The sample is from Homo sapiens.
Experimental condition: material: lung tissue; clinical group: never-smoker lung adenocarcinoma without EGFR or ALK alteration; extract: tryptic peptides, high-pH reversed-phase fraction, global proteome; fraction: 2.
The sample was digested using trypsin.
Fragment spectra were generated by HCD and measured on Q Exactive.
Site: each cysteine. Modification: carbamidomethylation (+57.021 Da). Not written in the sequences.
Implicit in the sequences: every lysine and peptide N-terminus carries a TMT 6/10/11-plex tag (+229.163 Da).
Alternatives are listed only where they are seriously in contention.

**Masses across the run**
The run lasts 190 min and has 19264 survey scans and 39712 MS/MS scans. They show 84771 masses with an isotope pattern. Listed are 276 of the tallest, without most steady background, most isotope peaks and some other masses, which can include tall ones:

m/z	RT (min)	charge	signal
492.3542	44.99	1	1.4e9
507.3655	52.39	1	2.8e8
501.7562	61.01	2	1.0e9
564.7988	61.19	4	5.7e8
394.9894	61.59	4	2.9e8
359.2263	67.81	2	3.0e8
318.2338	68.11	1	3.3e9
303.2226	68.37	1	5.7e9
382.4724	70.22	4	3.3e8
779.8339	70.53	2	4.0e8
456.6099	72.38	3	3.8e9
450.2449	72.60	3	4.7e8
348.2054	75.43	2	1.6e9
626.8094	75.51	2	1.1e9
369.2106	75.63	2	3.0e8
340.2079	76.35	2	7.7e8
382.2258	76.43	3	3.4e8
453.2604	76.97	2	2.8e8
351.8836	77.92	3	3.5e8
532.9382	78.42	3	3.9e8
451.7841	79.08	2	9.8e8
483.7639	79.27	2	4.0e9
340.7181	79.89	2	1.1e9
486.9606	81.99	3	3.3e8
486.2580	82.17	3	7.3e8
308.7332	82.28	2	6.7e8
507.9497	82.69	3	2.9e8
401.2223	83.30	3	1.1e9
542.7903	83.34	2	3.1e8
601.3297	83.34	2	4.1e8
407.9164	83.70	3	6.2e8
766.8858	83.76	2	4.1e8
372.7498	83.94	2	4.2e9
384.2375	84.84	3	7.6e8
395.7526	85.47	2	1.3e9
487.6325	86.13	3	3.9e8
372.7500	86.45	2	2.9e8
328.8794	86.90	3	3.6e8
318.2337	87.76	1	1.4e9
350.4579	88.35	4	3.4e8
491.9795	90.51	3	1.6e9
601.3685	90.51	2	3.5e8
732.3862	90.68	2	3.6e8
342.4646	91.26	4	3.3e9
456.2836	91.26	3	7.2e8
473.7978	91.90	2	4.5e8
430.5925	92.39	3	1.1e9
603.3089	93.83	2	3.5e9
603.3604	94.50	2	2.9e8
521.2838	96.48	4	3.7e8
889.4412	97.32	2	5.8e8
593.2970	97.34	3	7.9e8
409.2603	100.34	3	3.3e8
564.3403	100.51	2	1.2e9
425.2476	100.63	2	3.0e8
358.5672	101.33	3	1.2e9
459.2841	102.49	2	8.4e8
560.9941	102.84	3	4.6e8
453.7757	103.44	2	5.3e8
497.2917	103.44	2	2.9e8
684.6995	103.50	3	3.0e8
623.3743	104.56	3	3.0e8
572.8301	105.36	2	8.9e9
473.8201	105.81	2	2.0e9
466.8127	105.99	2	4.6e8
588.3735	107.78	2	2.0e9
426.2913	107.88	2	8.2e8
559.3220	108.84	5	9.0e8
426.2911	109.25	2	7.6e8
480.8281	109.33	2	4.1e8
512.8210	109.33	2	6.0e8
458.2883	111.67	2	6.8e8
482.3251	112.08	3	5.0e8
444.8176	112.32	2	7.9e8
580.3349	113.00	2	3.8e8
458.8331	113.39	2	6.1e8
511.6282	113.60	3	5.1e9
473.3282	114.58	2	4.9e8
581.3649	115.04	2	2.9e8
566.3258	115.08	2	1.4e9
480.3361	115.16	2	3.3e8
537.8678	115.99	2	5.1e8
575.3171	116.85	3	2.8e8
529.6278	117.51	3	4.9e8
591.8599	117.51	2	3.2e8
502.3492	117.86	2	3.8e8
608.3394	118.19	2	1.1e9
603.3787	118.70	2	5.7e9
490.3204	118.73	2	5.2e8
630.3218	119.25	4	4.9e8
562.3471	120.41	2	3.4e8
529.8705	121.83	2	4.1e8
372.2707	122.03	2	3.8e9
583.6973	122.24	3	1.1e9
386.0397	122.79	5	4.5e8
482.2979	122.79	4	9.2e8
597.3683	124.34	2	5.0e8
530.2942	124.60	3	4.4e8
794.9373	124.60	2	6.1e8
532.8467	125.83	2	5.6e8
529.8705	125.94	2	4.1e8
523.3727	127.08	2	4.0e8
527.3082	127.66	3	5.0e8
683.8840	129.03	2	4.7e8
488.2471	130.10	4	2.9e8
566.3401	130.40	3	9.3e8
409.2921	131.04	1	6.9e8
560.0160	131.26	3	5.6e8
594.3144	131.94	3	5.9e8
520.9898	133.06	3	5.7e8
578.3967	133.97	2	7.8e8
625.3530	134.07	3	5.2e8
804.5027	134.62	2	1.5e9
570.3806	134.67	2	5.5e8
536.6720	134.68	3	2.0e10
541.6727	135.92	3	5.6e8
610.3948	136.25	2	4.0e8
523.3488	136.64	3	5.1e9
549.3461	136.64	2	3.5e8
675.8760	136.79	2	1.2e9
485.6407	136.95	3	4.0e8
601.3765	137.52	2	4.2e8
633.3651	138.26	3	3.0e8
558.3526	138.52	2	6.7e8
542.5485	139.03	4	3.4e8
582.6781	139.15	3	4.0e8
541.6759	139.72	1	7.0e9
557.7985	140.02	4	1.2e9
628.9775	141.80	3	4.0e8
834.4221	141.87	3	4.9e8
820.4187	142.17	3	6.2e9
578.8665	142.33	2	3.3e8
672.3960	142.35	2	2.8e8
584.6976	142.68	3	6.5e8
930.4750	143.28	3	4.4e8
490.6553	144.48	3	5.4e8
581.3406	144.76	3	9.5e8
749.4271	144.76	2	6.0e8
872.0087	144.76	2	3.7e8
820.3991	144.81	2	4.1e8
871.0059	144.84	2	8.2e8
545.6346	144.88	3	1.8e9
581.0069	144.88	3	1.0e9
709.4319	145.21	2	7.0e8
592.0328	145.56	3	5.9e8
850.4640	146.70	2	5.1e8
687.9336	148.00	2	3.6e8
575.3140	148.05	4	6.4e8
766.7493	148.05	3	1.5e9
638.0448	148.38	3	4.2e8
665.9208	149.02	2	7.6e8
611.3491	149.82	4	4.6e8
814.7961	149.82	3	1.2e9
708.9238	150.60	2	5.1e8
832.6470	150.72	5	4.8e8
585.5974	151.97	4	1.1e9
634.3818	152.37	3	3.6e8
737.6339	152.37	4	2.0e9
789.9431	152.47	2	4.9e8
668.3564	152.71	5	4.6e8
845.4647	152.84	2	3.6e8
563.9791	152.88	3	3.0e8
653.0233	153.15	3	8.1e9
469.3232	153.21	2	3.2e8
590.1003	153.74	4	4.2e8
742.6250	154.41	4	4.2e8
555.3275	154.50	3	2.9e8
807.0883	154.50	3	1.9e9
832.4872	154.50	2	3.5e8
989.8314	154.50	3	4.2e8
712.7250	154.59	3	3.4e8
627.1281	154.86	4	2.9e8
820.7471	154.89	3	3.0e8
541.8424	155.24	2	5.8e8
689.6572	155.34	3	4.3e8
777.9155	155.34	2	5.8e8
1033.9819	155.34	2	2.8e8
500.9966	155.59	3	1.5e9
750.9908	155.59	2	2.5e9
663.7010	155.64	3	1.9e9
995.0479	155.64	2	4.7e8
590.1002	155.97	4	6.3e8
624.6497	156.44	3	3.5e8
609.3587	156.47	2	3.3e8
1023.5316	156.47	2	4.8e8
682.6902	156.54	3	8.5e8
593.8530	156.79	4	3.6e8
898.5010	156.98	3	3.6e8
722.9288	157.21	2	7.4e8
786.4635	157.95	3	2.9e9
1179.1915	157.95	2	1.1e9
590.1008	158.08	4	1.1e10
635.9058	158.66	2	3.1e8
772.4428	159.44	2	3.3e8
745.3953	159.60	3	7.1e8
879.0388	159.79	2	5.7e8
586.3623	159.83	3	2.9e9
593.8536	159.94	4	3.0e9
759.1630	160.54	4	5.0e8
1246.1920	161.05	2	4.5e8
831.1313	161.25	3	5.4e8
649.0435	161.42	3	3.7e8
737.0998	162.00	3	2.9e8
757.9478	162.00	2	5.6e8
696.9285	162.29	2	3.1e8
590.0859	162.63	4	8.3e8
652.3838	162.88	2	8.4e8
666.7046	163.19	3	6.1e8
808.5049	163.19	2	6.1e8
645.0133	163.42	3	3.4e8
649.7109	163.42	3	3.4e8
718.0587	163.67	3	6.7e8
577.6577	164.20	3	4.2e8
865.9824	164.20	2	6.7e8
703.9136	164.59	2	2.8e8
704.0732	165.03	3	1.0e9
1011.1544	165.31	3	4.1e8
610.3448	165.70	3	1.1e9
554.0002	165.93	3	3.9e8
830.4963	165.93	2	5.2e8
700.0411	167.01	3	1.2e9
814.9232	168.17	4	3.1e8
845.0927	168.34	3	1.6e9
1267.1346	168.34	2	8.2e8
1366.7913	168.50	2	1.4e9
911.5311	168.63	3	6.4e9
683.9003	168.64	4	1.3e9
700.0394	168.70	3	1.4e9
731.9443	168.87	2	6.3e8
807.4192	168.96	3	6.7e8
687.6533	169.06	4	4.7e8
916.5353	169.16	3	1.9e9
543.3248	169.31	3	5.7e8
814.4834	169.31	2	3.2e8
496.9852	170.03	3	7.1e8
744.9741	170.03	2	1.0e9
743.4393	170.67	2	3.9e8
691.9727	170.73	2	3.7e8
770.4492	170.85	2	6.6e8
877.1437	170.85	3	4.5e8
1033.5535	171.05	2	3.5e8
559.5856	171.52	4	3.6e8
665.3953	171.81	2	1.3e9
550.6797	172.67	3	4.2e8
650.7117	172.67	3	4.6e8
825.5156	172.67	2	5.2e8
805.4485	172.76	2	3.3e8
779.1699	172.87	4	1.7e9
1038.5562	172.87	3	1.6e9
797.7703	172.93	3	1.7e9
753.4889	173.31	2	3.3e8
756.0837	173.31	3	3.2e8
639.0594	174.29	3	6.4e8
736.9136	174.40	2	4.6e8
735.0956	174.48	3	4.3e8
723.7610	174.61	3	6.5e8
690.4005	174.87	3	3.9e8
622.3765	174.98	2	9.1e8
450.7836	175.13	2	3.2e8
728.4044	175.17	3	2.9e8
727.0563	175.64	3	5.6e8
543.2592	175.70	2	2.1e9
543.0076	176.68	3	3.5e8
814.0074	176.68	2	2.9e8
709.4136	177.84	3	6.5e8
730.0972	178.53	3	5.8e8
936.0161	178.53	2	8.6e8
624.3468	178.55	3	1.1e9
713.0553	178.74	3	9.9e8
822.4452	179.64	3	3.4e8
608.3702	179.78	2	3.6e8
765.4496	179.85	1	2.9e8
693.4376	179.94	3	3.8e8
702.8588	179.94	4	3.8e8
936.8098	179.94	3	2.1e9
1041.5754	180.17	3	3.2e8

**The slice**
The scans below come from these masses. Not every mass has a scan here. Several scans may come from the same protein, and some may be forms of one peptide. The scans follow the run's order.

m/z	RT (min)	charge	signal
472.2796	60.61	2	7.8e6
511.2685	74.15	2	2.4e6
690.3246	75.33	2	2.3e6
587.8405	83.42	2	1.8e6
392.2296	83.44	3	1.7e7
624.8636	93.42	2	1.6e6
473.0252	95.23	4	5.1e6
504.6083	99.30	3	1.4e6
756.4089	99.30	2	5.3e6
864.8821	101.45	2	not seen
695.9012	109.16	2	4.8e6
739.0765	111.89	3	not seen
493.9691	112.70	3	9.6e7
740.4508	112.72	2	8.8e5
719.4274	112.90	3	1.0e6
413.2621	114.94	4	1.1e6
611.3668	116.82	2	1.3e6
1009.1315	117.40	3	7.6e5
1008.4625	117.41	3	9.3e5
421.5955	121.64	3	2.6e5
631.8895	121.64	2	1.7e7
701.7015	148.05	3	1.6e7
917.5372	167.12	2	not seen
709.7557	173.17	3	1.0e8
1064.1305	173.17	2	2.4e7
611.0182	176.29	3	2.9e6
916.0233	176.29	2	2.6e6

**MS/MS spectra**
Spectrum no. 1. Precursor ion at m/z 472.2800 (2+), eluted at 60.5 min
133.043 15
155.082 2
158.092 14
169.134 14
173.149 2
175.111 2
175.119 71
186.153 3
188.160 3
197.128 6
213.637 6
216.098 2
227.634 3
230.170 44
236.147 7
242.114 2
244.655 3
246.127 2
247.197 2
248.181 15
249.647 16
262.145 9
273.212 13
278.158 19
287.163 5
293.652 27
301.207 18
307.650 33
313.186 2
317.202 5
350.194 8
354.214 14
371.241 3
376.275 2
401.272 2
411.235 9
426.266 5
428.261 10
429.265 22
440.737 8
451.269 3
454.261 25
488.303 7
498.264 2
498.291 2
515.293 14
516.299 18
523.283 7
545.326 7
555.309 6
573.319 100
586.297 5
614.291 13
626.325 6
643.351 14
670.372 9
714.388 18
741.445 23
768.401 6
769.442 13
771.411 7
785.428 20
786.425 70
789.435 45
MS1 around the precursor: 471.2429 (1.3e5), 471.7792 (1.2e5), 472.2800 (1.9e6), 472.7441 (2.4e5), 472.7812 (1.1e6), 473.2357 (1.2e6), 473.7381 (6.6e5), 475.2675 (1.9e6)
Interpreted peaks: 175.12 = y1 | 371.24 = y3 | 428.26 = y4 | 515.29 = y5 | 643.35 = y6 | 301.21 = b1 | 429.27 = b2 | 516.30 = b3 | 573.32 = b4 | 670.37 = b5 | 769.44 = b6 | 158.09 = y1-17 | 354.21 = y3-17 | 411.24 = y4-17 | 498.26 = y5-17 | 626.33 = y6-17 | 498.29 = b3-18 | 555.31 = b4-18 | 273.21 = a1 | 401.27 = a2 | 488.30 = a3 | 545.33 = a4 | 741.45 = a6 | 155.08 = int. GP | 169.13 = int. PV-28 | 197.13 = int. PV | 216.10 = int. QS | 242.11 = int. SGP | 230.17 = whole tag
Candidate sequences:
1. AQSGPVR, 0.99

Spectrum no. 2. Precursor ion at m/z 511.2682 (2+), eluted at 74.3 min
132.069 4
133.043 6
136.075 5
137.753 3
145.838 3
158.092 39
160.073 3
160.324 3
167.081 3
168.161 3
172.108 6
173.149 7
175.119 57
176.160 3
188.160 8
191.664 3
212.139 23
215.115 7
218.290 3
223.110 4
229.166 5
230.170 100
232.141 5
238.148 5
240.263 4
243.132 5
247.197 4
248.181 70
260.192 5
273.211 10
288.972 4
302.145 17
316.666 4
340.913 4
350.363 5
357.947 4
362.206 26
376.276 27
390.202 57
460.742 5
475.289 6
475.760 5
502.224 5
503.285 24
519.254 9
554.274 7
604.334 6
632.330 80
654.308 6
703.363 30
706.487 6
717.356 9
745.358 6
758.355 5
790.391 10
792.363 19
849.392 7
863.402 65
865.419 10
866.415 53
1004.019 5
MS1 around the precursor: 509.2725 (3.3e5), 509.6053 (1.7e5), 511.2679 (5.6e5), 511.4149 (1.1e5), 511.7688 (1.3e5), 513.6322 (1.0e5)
Interpreted peaks: 175.12 = y1 | 232.14 = y2 | 519.25 = y5 | 316.67 = y6(2+) | 390.20 = b1 | 503.29 = b2 | 632.33 = b3 | 703.36 = b4 | 790.39 = b5 | 158.09 = y1-17 | 215.12 = y2-17 | 302.15 = y3-17 | 502.22 = y5-17 | 362.21 = a1 | 475.29 = a2 | 604.33 = a3 | 243.13 = int. IE | 133.04 = Imm-C(cam) | 230.17 = whole tag
Candidate sequences:
1. CIEASGR, 0.95

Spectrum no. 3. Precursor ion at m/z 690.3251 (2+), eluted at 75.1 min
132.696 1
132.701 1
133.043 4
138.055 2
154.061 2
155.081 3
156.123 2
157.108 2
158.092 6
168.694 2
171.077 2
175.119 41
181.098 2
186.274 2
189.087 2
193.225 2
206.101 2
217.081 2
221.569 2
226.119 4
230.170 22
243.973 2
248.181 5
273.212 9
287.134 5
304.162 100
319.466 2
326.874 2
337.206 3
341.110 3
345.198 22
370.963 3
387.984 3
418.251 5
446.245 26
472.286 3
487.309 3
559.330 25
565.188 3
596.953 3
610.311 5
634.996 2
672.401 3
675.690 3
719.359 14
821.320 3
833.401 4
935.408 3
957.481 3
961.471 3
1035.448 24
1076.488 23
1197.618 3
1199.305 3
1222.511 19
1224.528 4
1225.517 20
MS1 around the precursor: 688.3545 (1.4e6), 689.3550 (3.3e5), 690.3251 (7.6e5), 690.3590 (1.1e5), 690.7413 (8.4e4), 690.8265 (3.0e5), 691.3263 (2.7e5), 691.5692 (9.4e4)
Interpreted peaks: 175.12 = y1 | 304.16 = y2 | 821.32 = y6 | 1035.45 = y8 | 345.20 = b1 | 446.25 = b2 | 559.33 = b3 | 719.36 = b4 | 833.40 = b5 | 1076.49 = b7 | 157.11 = y1-18 | 158.09 = y1-17 | 287.13 = y2-17 | 418.25 = a2 | 133.04 = Imm-C(cam) | 230.17 = whole tag
Candidate sequences:
1. DTICNQDER, 0.99

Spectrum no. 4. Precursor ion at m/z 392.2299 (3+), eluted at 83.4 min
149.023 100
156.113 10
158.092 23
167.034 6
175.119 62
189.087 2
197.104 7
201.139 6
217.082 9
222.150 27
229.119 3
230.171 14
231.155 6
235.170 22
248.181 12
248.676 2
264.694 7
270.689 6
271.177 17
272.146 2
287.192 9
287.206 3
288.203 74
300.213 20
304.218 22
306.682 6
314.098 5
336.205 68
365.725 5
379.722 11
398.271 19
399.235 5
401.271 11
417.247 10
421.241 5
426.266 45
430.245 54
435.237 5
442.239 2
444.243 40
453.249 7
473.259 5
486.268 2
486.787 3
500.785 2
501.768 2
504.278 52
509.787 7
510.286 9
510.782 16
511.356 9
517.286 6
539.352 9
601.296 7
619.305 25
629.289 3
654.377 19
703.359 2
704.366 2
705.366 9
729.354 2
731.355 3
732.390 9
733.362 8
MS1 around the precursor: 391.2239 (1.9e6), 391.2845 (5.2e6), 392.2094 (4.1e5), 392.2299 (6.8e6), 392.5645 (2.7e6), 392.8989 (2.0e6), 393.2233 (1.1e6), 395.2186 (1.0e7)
Interpreted peaks: 175.12 = y1 | 288.20 = y2 | 417.25 = y3 | 504.28 = y4 | 619.31 = y5 | 732.39 = y6 | 287.19 = b1 | 222.15 = b2(2+) | 336.21 = b4(2+) | 379.72 = b5(2+) | 444.24 = b6(2+) | 500.79 = b7(2+) | 158.09 = y1-17 | 271.18 = y2-17 | 399.24 = y3-18 | 486.27 = y4-18 | 601.30 = y5-18 | 426.27 = b2-17 | 539.35 = b3-17 | 654.38 = b4-17 | 435.24 = b6-18(2+) | 189.09 = int. SE-28 | 217.08 = int. SE | 229.12 = int. LD | 230.17 = whole tag
Candidate sequences:
1. GRLDSELR, 0.99

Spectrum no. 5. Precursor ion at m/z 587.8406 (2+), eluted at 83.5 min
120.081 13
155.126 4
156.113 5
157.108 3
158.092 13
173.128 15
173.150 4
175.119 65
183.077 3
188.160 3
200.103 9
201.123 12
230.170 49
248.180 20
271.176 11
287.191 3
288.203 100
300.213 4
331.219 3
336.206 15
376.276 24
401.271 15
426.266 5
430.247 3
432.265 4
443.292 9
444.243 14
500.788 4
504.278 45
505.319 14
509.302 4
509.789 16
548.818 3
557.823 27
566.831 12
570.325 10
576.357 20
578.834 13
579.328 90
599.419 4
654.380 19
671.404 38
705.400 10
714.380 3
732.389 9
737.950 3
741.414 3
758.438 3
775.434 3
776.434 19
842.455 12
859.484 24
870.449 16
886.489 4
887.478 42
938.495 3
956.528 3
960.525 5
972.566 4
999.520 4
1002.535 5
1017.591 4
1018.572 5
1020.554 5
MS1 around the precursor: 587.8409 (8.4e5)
The same neutral mass as scan 4, in a different charge state and at about the same time. Shared peaks include that scan's b1, b4(2+), b6(2+), b7(2+), y1, y2, y4 and y6.
Interpreted peaks: 175.12 = y1 | 288.20 = y2 | 504.28 = y4 | 732.39 = y6 | 287.19 = b1 | 443.29 = b2 | 671.40 = b4 | 336.21 = b4(2+) | 758.44 = b5 | 887.48 = b6 | 444.24 = b6(2+) | 500.79 = b7(2+) | 157.11 = y1-18 | 158.09 = y1-17 | 271.18 = y2-17 | 714.38 = y6-18 | 426.27 = b2-17 | 654.38 = b4-17 | 741.41 = b5-17 | 870.45 = b6-17 | 859.48 = a6 | 578.83 = p-18(2+) | 579.33 = p-17(2+) | 230.17 = whole tag
Candidate sequences:
1. GRLDSELR, 0.95

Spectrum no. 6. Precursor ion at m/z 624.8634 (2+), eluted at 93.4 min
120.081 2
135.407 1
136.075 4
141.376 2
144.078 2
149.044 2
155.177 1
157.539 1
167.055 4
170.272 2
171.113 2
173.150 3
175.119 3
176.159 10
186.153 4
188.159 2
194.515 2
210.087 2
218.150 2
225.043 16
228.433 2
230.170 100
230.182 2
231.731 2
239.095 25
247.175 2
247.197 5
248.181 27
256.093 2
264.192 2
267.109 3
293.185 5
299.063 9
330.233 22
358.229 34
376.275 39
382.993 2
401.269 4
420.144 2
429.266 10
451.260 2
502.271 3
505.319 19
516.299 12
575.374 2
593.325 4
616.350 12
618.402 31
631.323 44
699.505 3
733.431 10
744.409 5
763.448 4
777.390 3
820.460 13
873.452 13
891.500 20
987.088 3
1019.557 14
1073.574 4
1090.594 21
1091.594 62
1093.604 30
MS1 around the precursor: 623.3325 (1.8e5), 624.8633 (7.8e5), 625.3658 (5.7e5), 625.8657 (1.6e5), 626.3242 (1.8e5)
Interpreted peaks: 376.28 = y1 | 505.32 = y2 | 618.40 = y3 | 733.43 = y4 | 820.46 = y5 | 891.50 = y6 | 358.23 = b1 | 429.27 = b2 | 516.30 = b3 | 631.32 = b4 | 744.41 = b5 | 873.45 = b6 | 330.23 = a1 | 401.27 = a2 | 616.35 = p-17(2+) | 230.17 = whole tag
Candidate sequences:
1. QASDLEK, 0.45
2. QASLDEK, 0.25

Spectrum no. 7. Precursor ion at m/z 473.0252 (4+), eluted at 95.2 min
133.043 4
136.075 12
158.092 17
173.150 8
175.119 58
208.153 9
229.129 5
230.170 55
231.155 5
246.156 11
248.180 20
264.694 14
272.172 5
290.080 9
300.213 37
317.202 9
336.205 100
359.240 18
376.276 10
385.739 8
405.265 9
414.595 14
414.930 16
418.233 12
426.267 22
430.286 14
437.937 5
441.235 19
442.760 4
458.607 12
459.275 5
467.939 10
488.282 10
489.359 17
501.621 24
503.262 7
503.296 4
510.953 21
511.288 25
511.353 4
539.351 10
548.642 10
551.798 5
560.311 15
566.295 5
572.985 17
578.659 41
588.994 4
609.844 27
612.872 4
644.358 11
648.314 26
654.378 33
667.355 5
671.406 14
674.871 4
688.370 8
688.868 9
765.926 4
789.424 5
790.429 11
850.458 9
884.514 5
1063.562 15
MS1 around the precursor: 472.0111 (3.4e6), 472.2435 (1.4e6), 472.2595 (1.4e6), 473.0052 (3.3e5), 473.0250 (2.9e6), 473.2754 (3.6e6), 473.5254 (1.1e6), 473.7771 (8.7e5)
Interpreted peaks: 175.12 = y1 | 246.16 = y2 | 359.24 = y3 | 488.28 = y4 | 648.31 = y5 | 560.31 = y7(2+) | 609.84 = y8(2+) | 667.36 = y9(2+) | 671.41 = b4 | 336.21 = b4(2+) | 385.74 = b5(2+) | 884.51 = b6 | 442.76 = b6(2+) | 414.60 = b7(3+) | 467.94 = b8(3+) | 765.93 = b9(2+) | 510.95 = b9(3+) | 548.64 = b10(3+) | 158.09 = y1-17 | 229.13 = y2-17 | 551.80 = y7-17(2+) | 426.27 = b2-17 | 539.35 = b3-17 | 654.38 = b4-17 | 612.87 = b7-17(2+) | 290.08 = int. CE | 133.04 = Imm-C(cam) | 230.17 = whole tag | 414.93 = b7(3+) isotope | 511.29 = b9(3+) isotope
Candidate sequences:
1. RGLDVNKCEIAR, 0.99

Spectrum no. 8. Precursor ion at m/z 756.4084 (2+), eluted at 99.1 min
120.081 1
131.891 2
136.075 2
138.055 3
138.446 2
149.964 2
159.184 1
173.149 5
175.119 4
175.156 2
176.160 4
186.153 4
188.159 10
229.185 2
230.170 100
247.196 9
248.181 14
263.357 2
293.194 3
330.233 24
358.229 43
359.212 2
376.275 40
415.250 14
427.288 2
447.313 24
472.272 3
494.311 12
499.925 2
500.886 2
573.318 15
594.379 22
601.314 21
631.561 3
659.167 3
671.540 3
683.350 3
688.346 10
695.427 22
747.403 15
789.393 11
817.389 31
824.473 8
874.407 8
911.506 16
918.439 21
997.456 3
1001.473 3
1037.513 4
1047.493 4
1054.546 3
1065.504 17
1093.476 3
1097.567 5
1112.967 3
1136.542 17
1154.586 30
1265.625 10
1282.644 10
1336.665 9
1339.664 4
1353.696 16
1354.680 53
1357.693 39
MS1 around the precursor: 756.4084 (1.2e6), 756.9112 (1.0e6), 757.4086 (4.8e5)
Interpreted peaks: 376.28 = y1 | 447.31 = y2 | 594.38 = y3 | 695.43 = y4 | 824.47 = y5 | 911.51 = y6 | 1097.57 = y8 | 1154.59 = y9 | 358.23 = b1 | 415.25 = b2 | 472.27 = b3 | 601.31 = b4 | 688.35 = b5 | 817.39 = b6 | 918.44 = b7 | 1065.50 = b8 | 1136.54 = b9 | 1047.49 = b8-18 | 330.23 = a1 | 573.32 = a4 | 789.39 = a6 | 1037.51 = a8 | 747.40 = p-18(2+) | 120.08 = Imm-F | 230.17 = whole tag
Candidate sequences:
1. QGGESETFAK, 0.99

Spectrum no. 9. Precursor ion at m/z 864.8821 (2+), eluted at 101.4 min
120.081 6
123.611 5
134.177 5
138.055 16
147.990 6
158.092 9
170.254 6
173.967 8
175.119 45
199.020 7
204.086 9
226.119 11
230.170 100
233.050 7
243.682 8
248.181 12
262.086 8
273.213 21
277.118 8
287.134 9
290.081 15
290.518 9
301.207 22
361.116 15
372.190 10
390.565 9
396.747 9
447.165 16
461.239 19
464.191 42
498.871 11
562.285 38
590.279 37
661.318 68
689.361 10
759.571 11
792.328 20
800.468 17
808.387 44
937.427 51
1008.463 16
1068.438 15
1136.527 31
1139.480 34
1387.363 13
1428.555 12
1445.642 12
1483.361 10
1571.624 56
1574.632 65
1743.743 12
Interpreted peaks: 175.12 = y1 | 464.19 = y3 | 792.33 = y6 | 1068.44 = y8 | 1139.48 = y9 | 1428.56 = y11 | 301.21 = b1 | 461.24 = b2 | 590.28 = b3 | 661.32 = b4 | 808.39 = b5 | 937.43 = b6 | 1008.46 = b7 | 1136.53 = b8 | 158.09 = y1-17 | 287.13 = y2-17 | 447.17 = y3-17 | 273.21 = a1 | 562.29 = a3 | 262.09 = int. CE-28 | 277.12 = int. FE | 290.08 = int. CE | 361.12 = int. CEA | 120.08 = Imm-F | 230.17 = whole tag
Candidate sequences:
1. ACEAFEAQECER, 0.99

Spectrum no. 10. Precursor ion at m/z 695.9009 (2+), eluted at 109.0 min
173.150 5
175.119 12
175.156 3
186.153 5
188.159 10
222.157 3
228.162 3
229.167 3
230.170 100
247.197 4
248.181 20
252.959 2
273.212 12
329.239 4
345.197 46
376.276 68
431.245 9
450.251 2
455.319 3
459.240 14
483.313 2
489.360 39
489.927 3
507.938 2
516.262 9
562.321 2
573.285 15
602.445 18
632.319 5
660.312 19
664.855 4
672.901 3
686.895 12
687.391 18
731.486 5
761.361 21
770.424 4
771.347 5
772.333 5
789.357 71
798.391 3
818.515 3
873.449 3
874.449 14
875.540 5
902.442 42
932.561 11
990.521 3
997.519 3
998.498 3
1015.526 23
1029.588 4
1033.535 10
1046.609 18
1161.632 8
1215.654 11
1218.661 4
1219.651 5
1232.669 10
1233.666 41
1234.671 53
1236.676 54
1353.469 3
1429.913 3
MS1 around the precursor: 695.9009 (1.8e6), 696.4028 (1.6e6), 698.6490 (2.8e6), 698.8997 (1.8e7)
Interpreted peaks: 376.28 = y1 | 489.36 = y2 | 602.45 = y3 | 731.49 = y4 | 818.52 = y5 | 875.54 = y6 | 932.56 = y7 | 1046.61 = y8 | 345.20 = b1 | 459.24 = b2 | 516.26 = b3 | 573.29 = b4 | 660.31 = b5 | 789.36 = b6 | 902.44 = b7 | 1015.53 = b8 | 771.35 = b6-18 | 772.33 = b6-17 | 997.52 = b8-18 | 998.50 = b8-17 | 431.25 = a2 | 632.32 = a5 | 761.36 = a6 | 874.45 = a7 | 686.90 = p-18(2+) | 687.39 = p-17(2+) | 230.17 = whole tag
Candidate sequences:
1. DNGGSEILK, 0.99

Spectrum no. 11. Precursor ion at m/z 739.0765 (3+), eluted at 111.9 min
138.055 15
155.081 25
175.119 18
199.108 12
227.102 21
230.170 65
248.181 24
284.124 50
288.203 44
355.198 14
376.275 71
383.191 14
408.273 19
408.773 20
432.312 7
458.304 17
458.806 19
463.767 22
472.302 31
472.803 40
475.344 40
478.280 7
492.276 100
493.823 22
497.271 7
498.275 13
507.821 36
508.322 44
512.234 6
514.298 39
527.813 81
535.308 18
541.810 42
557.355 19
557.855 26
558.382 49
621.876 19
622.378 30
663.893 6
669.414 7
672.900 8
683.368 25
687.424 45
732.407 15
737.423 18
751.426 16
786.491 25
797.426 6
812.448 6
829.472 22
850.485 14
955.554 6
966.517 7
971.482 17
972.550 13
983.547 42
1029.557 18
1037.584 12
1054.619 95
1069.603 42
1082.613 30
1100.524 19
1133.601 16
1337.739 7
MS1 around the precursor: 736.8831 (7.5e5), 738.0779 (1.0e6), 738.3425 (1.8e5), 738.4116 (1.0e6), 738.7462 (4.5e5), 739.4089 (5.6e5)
Interpreted peaks: 376.28 = y1 | 475.34 = y2 | 622.38 = y3 | 751.43 = y4 | 850.49 = y5 | 1133.60 = y8 | 829.47 = b6 | 463.77 = b7(2+) | 983.55 = b8 | 492.28 = b8(2+) | 1082.61 = b9 | 541.81 = b9(2+) | 683.37 = b12(2+) | 797.43 = b14(2+) | 558.38 = y3-64 | 687.42 = y4-64 | 786.49 = y5-64 | 972.55 = y7-64 | 1069.60 = y8-64 | 812.45 = b6-17 | 966.52 = b8-17 | 955.55 = a8 | 1054.62 = a9 | 284.12 = int. PGE | 383.19 = int. VPGE | 512.23 = int. PGEVE | 230.17 = whole tag
Candidate sequences:
1. RTEGVGPGVPGEVEM(+15.99)VK, 0.99

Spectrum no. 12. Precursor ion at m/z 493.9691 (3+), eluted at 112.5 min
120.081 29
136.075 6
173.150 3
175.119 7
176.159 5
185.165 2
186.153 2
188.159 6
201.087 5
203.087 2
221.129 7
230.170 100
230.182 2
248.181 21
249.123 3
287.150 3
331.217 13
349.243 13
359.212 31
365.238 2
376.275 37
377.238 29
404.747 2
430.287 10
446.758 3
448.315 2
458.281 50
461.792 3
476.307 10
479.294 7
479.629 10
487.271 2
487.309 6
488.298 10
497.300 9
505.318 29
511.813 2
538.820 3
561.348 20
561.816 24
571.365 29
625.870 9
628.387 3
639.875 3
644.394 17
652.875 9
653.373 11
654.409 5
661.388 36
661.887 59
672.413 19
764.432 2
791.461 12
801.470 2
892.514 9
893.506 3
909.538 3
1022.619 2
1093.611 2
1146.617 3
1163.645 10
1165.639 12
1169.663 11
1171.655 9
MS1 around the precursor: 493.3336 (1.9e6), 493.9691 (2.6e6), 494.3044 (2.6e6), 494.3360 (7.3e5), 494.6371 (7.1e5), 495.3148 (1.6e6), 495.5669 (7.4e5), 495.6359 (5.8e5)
Interpreted peaks: 376.28 = y1 | 505.32 = y2 | 331.22 = y3(2+) | 404.75 = y4(2+) | 909.54 = y5 | 1022.62 = y6 | 511.81 = y6(2+) | 561.35 = y7(2+) | 359.21 = b1 | 458.28 = b2 | 571.37 = b3 | 672.41 = b4 | 488.30 = b6(2+) | 487.31 = y2-18 | 644.39 = y3-17 | 791.46 = y4-17 | 892.51 = y5-17 | 446.76 = y5-17(2+) | 654.41 = b4-18 | 801.47 = b5-18 | 479.29 = b6-18(2+) | 430.29 = a2 | 221.13 = int. TF-28 | 249.12 = int. TF | 120.08 = Imm-F | 230.17 = whole tag
Candidate sequences:
1. EVITFREK, 0.99

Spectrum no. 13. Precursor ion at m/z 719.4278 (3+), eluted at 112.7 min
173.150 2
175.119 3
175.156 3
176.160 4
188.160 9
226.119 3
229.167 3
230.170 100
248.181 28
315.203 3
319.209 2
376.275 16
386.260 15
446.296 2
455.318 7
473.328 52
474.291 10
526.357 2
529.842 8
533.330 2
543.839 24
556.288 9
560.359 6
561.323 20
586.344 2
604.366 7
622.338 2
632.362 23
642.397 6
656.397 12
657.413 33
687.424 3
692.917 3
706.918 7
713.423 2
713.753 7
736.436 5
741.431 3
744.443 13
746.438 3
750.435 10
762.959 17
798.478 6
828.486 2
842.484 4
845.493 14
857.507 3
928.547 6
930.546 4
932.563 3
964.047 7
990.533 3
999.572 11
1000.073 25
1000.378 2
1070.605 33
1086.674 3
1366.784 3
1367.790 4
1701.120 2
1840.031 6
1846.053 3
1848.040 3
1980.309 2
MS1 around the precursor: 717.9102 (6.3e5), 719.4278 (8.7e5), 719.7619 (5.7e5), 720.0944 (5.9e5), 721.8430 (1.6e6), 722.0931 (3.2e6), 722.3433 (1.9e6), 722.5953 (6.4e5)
Interpreted peaks: 376.28 = y1 | 473.33 = y2 | 560.36 = y3 | 657.41 = y4 | 744.44 = y5 | 845.49 = y6 | 1070.61 = y8 | 762.96 = y10(2+) | 798.48 = y11(2+) | 474.29 = b2 | 561.32 = b3 | 632.36 = b4 | 1086.67 = b6 | 543.84 = b6(2+) | 656.40 = b8(2+) | 706.92 = b9(2+) | 750.44 = b10(2+) | 842.48 = b12(2+) | 455.32 = y2-18 | 741.43 = b10-18(2+) | 446.30 = a2 | 533.33 = a3 | 604.37 = a4 | 713.42 = p-18(3+) | 713.75 = p-17(3+) | 226.12 = int. PQ | 526.36 = int. APK | 230.17 = whole tag
Candidate sequences:
1. PFSAPKPQTSPSPK, 0.99

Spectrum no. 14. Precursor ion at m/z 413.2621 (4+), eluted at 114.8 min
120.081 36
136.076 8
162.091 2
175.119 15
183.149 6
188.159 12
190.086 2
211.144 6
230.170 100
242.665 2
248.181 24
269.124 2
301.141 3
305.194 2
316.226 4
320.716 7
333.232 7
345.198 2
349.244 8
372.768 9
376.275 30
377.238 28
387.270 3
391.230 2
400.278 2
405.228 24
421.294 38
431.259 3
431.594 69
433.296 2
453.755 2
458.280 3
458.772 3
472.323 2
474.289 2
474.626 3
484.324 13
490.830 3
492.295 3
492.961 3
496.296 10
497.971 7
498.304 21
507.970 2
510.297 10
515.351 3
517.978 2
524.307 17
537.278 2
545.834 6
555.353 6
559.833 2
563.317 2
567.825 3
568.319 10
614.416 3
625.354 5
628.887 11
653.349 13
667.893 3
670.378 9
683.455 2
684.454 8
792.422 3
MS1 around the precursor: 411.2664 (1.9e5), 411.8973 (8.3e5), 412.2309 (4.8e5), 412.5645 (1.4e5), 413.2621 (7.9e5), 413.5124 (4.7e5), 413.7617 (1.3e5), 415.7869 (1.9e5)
Interpreted peaks: 376.28 = y1 | 316.23 = y3(2+) | 372.77 = y4(2+) | 421.29 = y5(2+) | 333.23 = y6(3+) | 377.24 = b1 | 524.31 = b2 | 653.35 = b3 | 405.23 = b4(2+) | 453.76 = b5(2+) | 510.30 = b6(2+) | 559.83 = b7(2+) | 515.35 = y2-17 | 614.42 = y3-17 | 490.83 = y6-17(2+) | 555.35 = y7-17(2+) | 792.42 = b4-17 | 349.24 = a1 | 625.35 = a3 | 120.08 = Imm-F | 230.17 = whole tag
Candidate sequences:
1. FFERPLVRK, 0.99

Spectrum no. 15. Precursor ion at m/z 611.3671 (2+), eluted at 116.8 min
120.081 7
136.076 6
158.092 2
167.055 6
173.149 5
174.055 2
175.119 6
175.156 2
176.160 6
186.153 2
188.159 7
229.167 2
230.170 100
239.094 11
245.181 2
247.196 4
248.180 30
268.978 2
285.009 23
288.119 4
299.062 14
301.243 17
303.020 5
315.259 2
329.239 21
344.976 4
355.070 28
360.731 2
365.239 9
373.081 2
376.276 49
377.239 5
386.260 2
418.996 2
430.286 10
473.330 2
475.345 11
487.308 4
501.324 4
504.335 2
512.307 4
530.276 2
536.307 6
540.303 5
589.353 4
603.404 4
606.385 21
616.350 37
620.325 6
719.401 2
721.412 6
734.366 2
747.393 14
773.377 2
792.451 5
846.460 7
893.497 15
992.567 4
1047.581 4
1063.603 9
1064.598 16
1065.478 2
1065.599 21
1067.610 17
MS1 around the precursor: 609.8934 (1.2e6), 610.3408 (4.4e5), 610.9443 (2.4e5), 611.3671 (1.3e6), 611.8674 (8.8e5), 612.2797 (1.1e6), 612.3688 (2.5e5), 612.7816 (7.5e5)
Interpreted peaks: 376.28 = y1 | 475.35 = y2 | 606.39 = y3 | 721.41 = y4 | 792.45 = y5 | 893.50 = y6 | 329.24 = b1 | 430.29 = b2 | 501.32 = b3 | 616.35 = b4 | 747.39 = b5 | 846.46 = b6 | 589.35 = y3-17 | 301.24 = a1 | 473.33 = a3 | 719.40 = a5 | 288.12 = int. TAD | 230.17 = whole tag
Candidate sequences:
1. VTADMVK, 0.99

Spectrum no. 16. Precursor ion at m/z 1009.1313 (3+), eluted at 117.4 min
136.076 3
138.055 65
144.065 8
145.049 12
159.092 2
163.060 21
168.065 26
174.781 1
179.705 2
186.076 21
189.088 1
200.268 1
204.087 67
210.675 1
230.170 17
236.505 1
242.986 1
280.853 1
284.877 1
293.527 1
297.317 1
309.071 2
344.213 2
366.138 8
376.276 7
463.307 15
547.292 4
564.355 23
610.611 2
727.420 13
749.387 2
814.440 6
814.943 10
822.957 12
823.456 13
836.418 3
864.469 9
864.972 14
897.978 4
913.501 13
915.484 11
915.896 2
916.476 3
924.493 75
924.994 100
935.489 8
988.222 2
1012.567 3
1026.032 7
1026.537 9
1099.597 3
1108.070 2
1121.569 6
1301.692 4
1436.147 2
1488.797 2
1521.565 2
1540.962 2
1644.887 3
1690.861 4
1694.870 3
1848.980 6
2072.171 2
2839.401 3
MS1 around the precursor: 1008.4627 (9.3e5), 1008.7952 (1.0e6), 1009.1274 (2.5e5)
Interpreted peaks: 376.28 = y1 | 463.31 = y2 | 564.36 = y3 | 727.42 = y4 | 913.50 = y5 | 1012.57 = y6 | 1099.60 = y7 | 1301.69 = y9 | 344.21 = b1 | 138.06 = HexNAc fragment oxonium | 144.07 = HexNAc fragment oxonium | 168.07 = HexNAc-2H2O oxonium | 186.08 = HexNAc-H2O oxonium | 204.09 = HexNAc oxonium | 366.14 = HexHexNAc oxonium | 822.96 = Y0(2+) | 924.49 = Y1(2+) | 1026.03 = Y2(2+) | 1644.89 = Y0 | 189.09 = int. TS | 136.08 = Imm-Y | 159.09 = Imm-W | 230.17 = whole tag | 823.46 = Y0(2+) isotope | 924.99 = Y1(2+) isotope | 1026.54 = Y2(2+) isotope
Candidate sequences:
1. N(+1378.48)TTSVWYTSK with an M+2 precursor, 0.90

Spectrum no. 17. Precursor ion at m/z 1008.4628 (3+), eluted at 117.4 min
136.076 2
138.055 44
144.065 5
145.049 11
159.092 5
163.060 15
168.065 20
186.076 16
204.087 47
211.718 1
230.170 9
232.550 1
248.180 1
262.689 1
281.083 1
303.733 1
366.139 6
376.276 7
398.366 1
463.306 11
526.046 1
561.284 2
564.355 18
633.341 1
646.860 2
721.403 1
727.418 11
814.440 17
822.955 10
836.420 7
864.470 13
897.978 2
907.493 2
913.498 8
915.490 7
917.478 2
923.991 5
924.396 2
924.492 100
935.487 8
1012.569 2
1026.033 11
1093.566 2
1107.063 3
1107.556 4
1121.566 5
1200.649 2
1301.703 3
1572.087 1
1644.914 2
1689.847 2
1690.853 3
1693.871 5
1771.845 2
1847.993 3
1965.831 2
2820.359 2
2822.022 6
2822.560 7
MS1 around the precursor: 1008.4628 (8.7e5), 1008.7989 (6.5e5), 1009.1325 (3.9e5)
Interpreted peaks: 376.28 = y1 | 463.31 = y2 | 564.36 = y3 | 727.42 = y4 | 913.50 = y5 | 1012.57 = y6 | 1200.65 = y8 | 1301.70 = y9 | 633.34 = b4 | 138.06 = HexNAc fragment oxonium | 144.07 = HexNAc fragment oxonium | 168.07 = HexNAc-2H2O oxonium | 186.08 = HexNAc-H2O oxonium | 204.09 = HexNAc oxonium | 366.14 = HexHexNAc oxonium | 822.96 = Y0(2+) | 924.49 = Y1(2+) | 1026.03 = Y2(2+) | 1107.06 = Y3(2+) | 1644.91 = Y0 | 1847.99 = Y1 | 136.08 = Imm-Y | 159.09 = Imm-W | 230.17 = whole tag | 1107.56 = Y3(2+) isotope
Candidate sequences:
1. N(+1378.48)TTSVWYTSK, 0.90

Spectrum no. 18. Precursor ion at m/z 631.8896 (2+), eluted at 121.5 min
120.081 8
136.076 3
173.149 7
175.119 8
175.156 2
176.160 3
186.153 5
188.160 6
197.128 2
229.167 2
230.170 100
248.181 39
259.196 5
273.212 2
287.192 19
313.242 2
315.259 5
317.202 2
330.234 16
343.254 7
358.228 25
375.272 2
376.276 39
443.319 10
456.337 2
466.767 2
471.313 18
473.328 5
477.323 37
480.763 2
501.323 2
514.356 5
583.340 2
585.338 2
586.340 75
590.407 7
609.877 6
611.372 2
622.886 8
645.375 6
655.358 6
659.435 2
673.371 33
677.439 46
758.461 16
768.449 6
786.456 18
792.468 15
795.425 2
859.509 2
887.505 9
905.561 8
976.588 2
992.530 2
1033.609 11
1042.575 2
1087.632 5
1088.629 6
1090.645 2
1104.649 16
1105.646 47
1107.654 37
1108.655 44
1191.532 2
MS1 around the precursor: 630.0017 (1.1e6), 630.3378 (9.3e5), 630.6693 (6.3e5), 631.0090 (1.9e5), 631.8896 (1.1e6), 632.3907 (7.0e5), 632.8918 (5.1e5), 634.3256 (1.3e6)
Interpreted peaks: 376.28 = y1 | 477.32 = y2 | 590.41 = y3 | 677.44 = y4 | 792.47 = y5 | 976.59 = y7 | 287.19 = b1 | 358.23 = b2 | 471.31 = b3 | 586.34 = b4 | 673.37 = b5 | 786.46 = b6 | 887.51 = b7 | 659.44 = y4-18 | 655.36 = b5-18 | 768.45 = b6-18 | 259.20 = a1 | 330.23 = a2 | 443.32 = a3 | 645.38 = a5 | 758.46 = a6 | 859.51 = a7 | 622.89 = p-18(2+) | 230.17 = whole tag
Candidate sequences:
1. GALDSITK, 0.99

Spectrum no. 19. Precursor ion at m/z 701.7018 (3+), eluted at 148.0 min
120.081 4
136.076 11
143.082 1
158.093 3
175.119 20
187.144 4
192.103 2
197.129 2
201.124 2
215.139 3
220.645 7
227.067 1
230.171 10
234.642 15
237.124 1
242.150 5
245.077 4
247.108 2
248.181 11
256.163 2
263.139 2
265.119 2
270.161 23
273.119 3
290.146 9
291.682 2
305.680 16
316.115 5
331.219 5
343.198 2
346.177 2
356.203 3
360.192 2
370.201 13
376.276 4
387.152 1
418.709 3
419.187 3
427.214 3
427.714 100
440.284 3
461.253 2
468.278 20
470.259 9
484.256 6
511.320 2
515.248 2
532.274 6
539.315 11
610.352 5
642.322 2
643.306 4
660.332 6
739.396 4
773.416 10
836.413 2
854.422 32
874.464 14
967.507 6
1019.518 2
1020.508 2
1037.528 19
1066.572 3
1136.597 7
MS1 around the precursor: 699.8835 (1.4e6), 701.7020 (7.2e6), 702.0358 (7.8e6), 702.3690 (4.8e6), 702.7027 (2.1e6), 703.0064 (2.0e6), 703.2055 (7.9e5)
Interpreted peaks: 175.12 = y1 | 290.15 = y2 | 419.19 = y3 | 532.27 = y4 | 660.33 = y5 | 773.42 = y6 | 874.46 = y7 | 1037.53 = y8 | 1136.60 = y9 | 331.22 = b1 | 468.28 = b2 | 234.64 = b2(2+) | 539.32 = b3 | 270.16 = b3(2+) | 610.35 = b4 | 305.68 = b4(2+) | 739.40 = b5 | 370.20 = b5(2+) | 854.42 = b6 | 427.71 = b6(2+) | 967.51 = b7 | 484.26 = b7(2+) | 1066.57 = b8 | 158.09 = y1-17 | 273.12 = y2-17 | 515.25 = y4-17 | 642.32 = y5-18 | 643.31 = y5-17 | 1019.52 = y8-18 | 1020.51 = y8-17 | 836.41 = b6-18 | 418.71 = b6-18(2+) | 440.28 = a2 | 511.32 = a3 | 143.08 = int. AA | 187.14 = int. TL-28 | 197.13 = int. TL-18 | 215.14 = int. TL | 227.07 = int. ED-18 | 237.12 = int. YT-28 | 242.15 = int. LQ | 245.08 = int. ED | 247.11 = int. YT-18 | 263.14 = int. VY | 265.12 = int. YT | 316.12 = int. AED | 343.20 = int. TLQ | 387.15 = int. AAED | 136.08 = Imm-Y | 230.17 = whole tag
Candidate sequences:
1. THAAEDIVYTLQLEDR, 0.99

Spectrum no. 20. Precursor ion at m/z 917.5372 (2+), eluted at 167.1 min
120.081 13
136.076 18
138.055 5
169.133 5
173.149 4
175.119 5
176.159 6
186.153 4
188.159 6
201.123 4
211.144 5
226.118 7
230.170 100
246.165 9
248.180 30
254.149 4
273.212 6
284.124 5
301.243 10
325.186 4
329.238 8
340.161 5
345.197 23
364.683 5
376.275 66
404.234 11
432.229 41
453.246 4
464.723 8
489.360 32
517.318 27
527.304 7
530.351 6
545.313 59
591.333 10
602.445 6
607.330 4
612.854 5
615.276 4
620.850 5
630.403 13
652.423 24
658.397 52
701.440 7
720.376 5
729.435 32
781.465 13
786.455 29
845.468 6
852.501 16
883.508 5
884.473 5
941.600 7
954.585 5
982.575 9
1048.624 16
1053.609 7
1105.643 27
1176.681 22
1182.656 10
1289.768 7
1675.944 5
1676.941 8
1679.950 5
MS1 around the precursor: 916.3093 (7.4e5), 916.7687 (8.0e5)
Interpreted peaks: 376.28 = y1 | 489.36 = y2 | 652.42 = y3 | 781.47 = y4 | 852.50 = y5 | 1048.62 = y7 | 1105.64 = y8 | 1176.68 = y9 | 1289.77 = y10 | 345.20 = b1 | 432.23 = b2 | 545.31 = b3 | 658.40 = b4 | 729.44 = b5 | 786.46 = b6 | 883.51 = b7 | 982.58 = b8 | 1053.61 = b9 | 1182.66 = b10 | 527.30 = b3-18 | 404.23 = a2 | 517.32 = a3 | 630.40 = a4 | 701.44 = a5 | 954.59 = a8 | 201.12 = int. SL | 226.12 = int. AGP | 254.15 = int. GPV | 325.19 = int. AGPV | 136.08 = Imm-Y | 230.17 = whole tag
Candidate sequences:
1. DSLLAGPVAEYLK, 0.99

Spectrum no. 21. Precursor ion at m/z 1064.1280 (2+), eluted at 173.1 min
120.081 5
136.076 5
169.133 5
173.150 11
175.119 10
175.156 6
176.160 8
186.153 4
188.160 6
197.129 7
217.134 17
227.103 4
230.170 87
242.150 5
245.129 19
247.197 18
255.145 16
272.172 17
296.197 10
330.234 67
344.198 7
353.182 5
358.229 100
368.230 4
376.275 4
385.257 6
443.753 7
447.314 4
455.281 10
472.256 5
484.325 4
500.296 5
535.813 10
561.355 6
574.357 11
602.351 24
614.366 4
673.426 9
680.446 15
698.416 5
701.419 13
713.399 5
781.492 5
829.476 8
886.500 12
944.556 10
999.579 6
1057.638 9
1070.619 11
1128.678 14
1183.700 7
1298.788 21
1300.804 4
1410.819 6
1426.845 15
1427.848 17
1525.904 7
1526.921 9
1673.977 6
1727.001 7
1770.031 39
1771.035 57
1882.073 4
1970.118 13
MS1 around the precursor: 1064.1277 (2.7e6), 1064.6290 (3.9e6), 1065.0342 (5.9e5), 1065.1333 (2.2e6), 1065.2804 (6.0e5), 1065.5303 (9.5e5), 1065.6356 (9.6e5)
Interpreted peaks: 175.12 = y1 | 272.17 = y2 | 385.26 = y3 | 484.33 = y4 | 680.45 = y6 | 781.49 = y7 | 944.56 = y8 | 1057.64 = y9 | 1128.68 = y10 | 1298.79 = y12 | 1426.85 = y13 | 1525.90 = y14 | 1770.03 = y16 | 358.23 = b1 | 455.28 = b2 | 602.35 = b3 | 701.42 = b4 | 829.48 = b5 | 886.50 = b6 | 999.58 = b7 | 1070.62 = b8 | 1183.70 = b9 | 255.15 = y2-17 | 368.23 = y3-17 | 330.23 = a1 | 574.36 = a3 | 673.43 = a4 | 169.13 = int. PV-28 | 197.13 = int. PV | 217.13 = int. PF-28 | 242.15 = int. GLA | 245.13 = int. PF | 296.20 = int. PVV | 344.20 = int. PFV | 472.26 = int. PFVQ | 120.08 = Imm-F | 136.08 = Imm-Y | 230.17 = whole tag | 1427.85 = y13 isotope | 1771.04 = y16 isotope
Candidate sequences:
1. QPFVQGLALYTPVVLPR, 0.99

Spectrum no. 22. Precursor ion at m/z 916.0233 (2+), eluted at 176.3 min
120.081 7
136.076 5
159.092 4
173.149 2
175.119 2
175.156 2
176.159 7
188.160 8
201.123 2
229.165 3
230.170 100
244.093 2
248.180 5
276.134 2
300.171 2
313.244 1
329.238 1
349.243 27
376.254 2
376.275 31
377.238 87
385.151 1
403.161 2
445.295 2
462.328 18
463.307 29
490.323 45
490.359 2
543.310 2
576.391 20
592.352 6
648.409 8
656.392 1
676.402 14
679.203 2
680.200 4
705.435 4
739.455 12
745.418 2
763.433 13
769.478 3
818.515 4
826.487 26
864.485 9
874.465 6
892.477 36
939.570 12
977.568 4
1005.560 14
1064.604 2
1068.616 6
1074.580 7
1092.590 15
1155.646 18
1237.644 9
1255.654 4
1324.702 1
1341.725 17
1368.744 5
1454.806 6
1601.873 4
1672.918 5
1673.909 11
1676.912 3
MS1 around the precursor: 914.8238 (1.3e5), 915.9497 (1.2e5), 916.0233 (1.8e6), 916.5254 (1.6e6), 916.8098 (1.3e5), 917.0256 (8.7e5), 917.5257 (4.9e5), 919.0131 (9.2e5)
Interpreted peaks: 376.28 = y1 | 463.31 = y2 | 576.39 = y3 | 739.46 = y4 | 826.49 = y5 | 939.57 = y6 | 1068.62 = y7 | 1155.65 = y8 | 1341.73 = y9 | 1454.81 = y10 | 377.24 = b1 | 490.32 = b2 | 676.40 = b3 | 763.43 = b4 | 892.48 = b5 | 1005.56 = b6 | 1092.59 = b7 | 1255.65 = b8 | 1368.74 = b9 | 445.30 = y2-18 | 1324.70 = y9-17 | 745.42 = b4-18 | 874.47 = b5-18 | 1074.58 = b7-18 | 1237.64 = b8-18 | 349.24 = a1 | 462.33 = a2 | 648.41 = a3 | 864.49 = a5 | 977.57 = a6 | 1064.60 = a7 | 201.12 = int. IS | 300.17 = int. IW | 385.15 = int. WSE-18 | 403.16 = int. WSE | 120.08 = Imm-F | 136.08 = Imm-Y | 159.09 = Imm-W | 230.17 = whole tag
Candidate sequences:
1. FIWSEISYLSK, 0.99

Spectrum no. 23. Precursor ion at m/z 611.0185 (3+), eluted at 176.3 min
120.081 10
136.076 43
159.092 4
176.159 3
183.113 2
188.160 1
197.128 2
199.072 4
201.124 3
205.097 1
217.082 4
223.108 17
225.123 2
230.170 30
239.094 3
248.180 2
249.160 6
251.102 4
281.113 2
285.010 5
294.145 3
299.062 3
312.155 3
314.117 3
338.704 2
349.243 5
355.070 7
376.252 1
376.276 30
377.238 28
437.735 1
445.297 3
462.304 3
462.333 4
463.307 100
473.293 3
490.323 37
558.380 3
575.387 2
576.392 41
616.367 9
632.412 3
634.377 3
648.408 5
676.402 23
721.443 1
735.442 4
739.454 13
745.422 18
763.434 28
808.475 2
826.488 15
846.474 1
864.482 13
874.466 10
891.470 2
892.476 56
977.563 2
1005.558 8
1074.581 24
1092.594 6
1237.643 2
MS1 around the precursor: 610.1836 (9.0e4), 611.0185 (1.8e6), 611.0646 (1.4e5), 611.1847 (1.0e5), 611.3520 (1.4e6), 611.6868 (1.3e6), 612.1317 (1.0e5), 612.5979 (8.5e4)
The same neutral mass as scan 22, at another charge and at about the same time. Recurring here: that scan's b5, b6, b7, y1, y2, y3, y4 and y5.
Interpreted peaks: 376.28 = y1 | 463.31 = y2 | 576.39 = y3 | 739.45 = y4 | 826.49 = y5 | 377.24 = b1 | 490.32 = b2 | 676.40 = b3 | 763.43 = b4 | 892.48 = b5 | 1005.56 = b6 | 1092.59 = b7 | 445.30 = y2-18 | 558.38 = y3-18 | 721.44 = y4-18 | 808.48 = y5-18 | 745.42 = b4-18 | 874.47 = b5-18 | 1074.58 = b7-18 | 1237.64 = b8-18 | 349.24 = a1 | 648.41 = a3 | 735.44 = a4 | 864.48 = a5 | 977.56 = a6 | 183.11 = int. IS-18 | 199.07 = int. SE-18 | 201.12 = int. IS | 217.08 = int. SE | 223.11 = int. SY-28 | 251.10 = int. SY | 120.08 = Imm-F | 136.08 = Imm-Y | 159.09 = Imm-W | 230.17 = whole tag
Candidate sequences:
1. FIWSEISYLSK, 0.99

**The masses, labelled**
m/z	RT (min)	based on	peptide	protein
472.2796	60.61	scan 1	AQSGPVR	CAP1
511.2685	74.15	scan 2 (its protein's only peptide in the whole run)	CIEASGR	PRODH (rests on one peptide)
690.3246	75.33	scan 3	DTICNQDER	CORO1C
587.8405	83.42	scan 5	GRLDSELR	KRT6A (or a close relative), a contaminant
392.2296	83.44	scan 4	GRLDSELR	KRT6A (or a close relative), a contaminant
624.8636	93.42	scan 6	QASDLEK (only a guess)	-
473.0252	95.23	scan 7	RGLDVNKCEIAR	CORO1C
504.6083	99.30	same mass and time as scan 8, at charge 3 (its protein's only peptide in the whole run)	QGGESETFAK	SMAD4 (rests on one peptide)
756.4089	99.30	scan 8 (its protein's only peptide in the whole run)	QGGESETFAK	SMAD4 (rests on one peptide)
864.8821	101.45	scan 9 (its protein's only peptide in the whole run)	ACEAFEAQECER	PSTPIP2 (rests on one peptide)
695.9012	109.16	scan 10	DNGGSEILK	FNDC3B
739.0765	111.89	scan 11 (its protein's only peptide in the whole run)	RTEGVGPGVPGEVEM(+15.99)VK	MAPK3 (rests on one peptide)
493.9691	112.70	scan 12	EVITFREK	CAP1
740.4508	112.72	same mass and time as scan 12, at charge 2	EVITFREK	CAP1
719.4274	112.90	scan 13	PFSAPKPQTSPSPK	CAP1
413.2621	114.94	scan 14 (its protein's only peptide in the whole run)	FFERPLVRK	AKR1B10 (or a close relative) (rests on one peptide)
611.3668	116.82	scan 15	VTADMVK	LAMB1
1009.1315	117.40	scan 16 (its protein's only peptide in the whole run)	N(+1378.48)TTSVWYTSK with an M+2 precursor	FUCA1 (rests on one peptide)
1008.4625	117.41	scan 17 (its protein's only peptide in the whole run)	N(+1378.48)TTSVWYTSK	FUCA1 (rests on one peptide)
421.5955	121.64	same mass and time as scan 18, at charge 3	GALDSITK	LAMB1
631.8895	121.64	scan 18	GALDSITK	LAMB1
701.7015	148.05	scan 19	THAAEDIVYTLQLEDR	FNDC3B
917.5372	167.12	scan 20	DSLLAGPVAEYLK	CAP1
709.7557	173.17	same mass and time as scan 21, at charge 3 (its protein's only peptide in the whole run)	QPFVQGLALYTPVVLPR	AGT (rests on one peptide)
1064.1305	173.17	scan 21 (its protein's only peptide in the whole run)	QPFVQGLALYTPVVLPR	AGT (rests on one peptide)
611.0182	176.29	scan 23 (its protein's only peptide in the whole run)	FIWSEISYLSK	MAN2A1 (rests on one peptide)
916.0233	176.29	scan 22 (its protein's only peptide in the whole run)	FIWSEISYLSK	MAN2A1 (rests on one peptide)

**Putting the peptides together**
- Scans 1, 12, 13 and 20: 4 peptides of Adenylyl cyclase-associated protein 1 (CAP1, Q01518). These scans cover residues 48-60, 114-121, 288-294 and 299-312 of its 475 residues.
- Scans 3 and 7: 2 peptides of Coronin-1C (CORO1C, Q9ULV4). These scans cover residues 323-334 and 453-461 of its 474 residues.
- Scans 10 and 19: 2 peptides of Fibronectin type III domain-containing protein 3B (FNDC3B, Q53EP0). These scans cover residues 598-606 and 985-1000 of its 1204 residues.
- Scans 15 and 18: 2 peptides of Laminin subunit beta-1 (LAMB1, P07942). These scans cover residues 1316-1323 and 1590-1596 of its 1786 residues.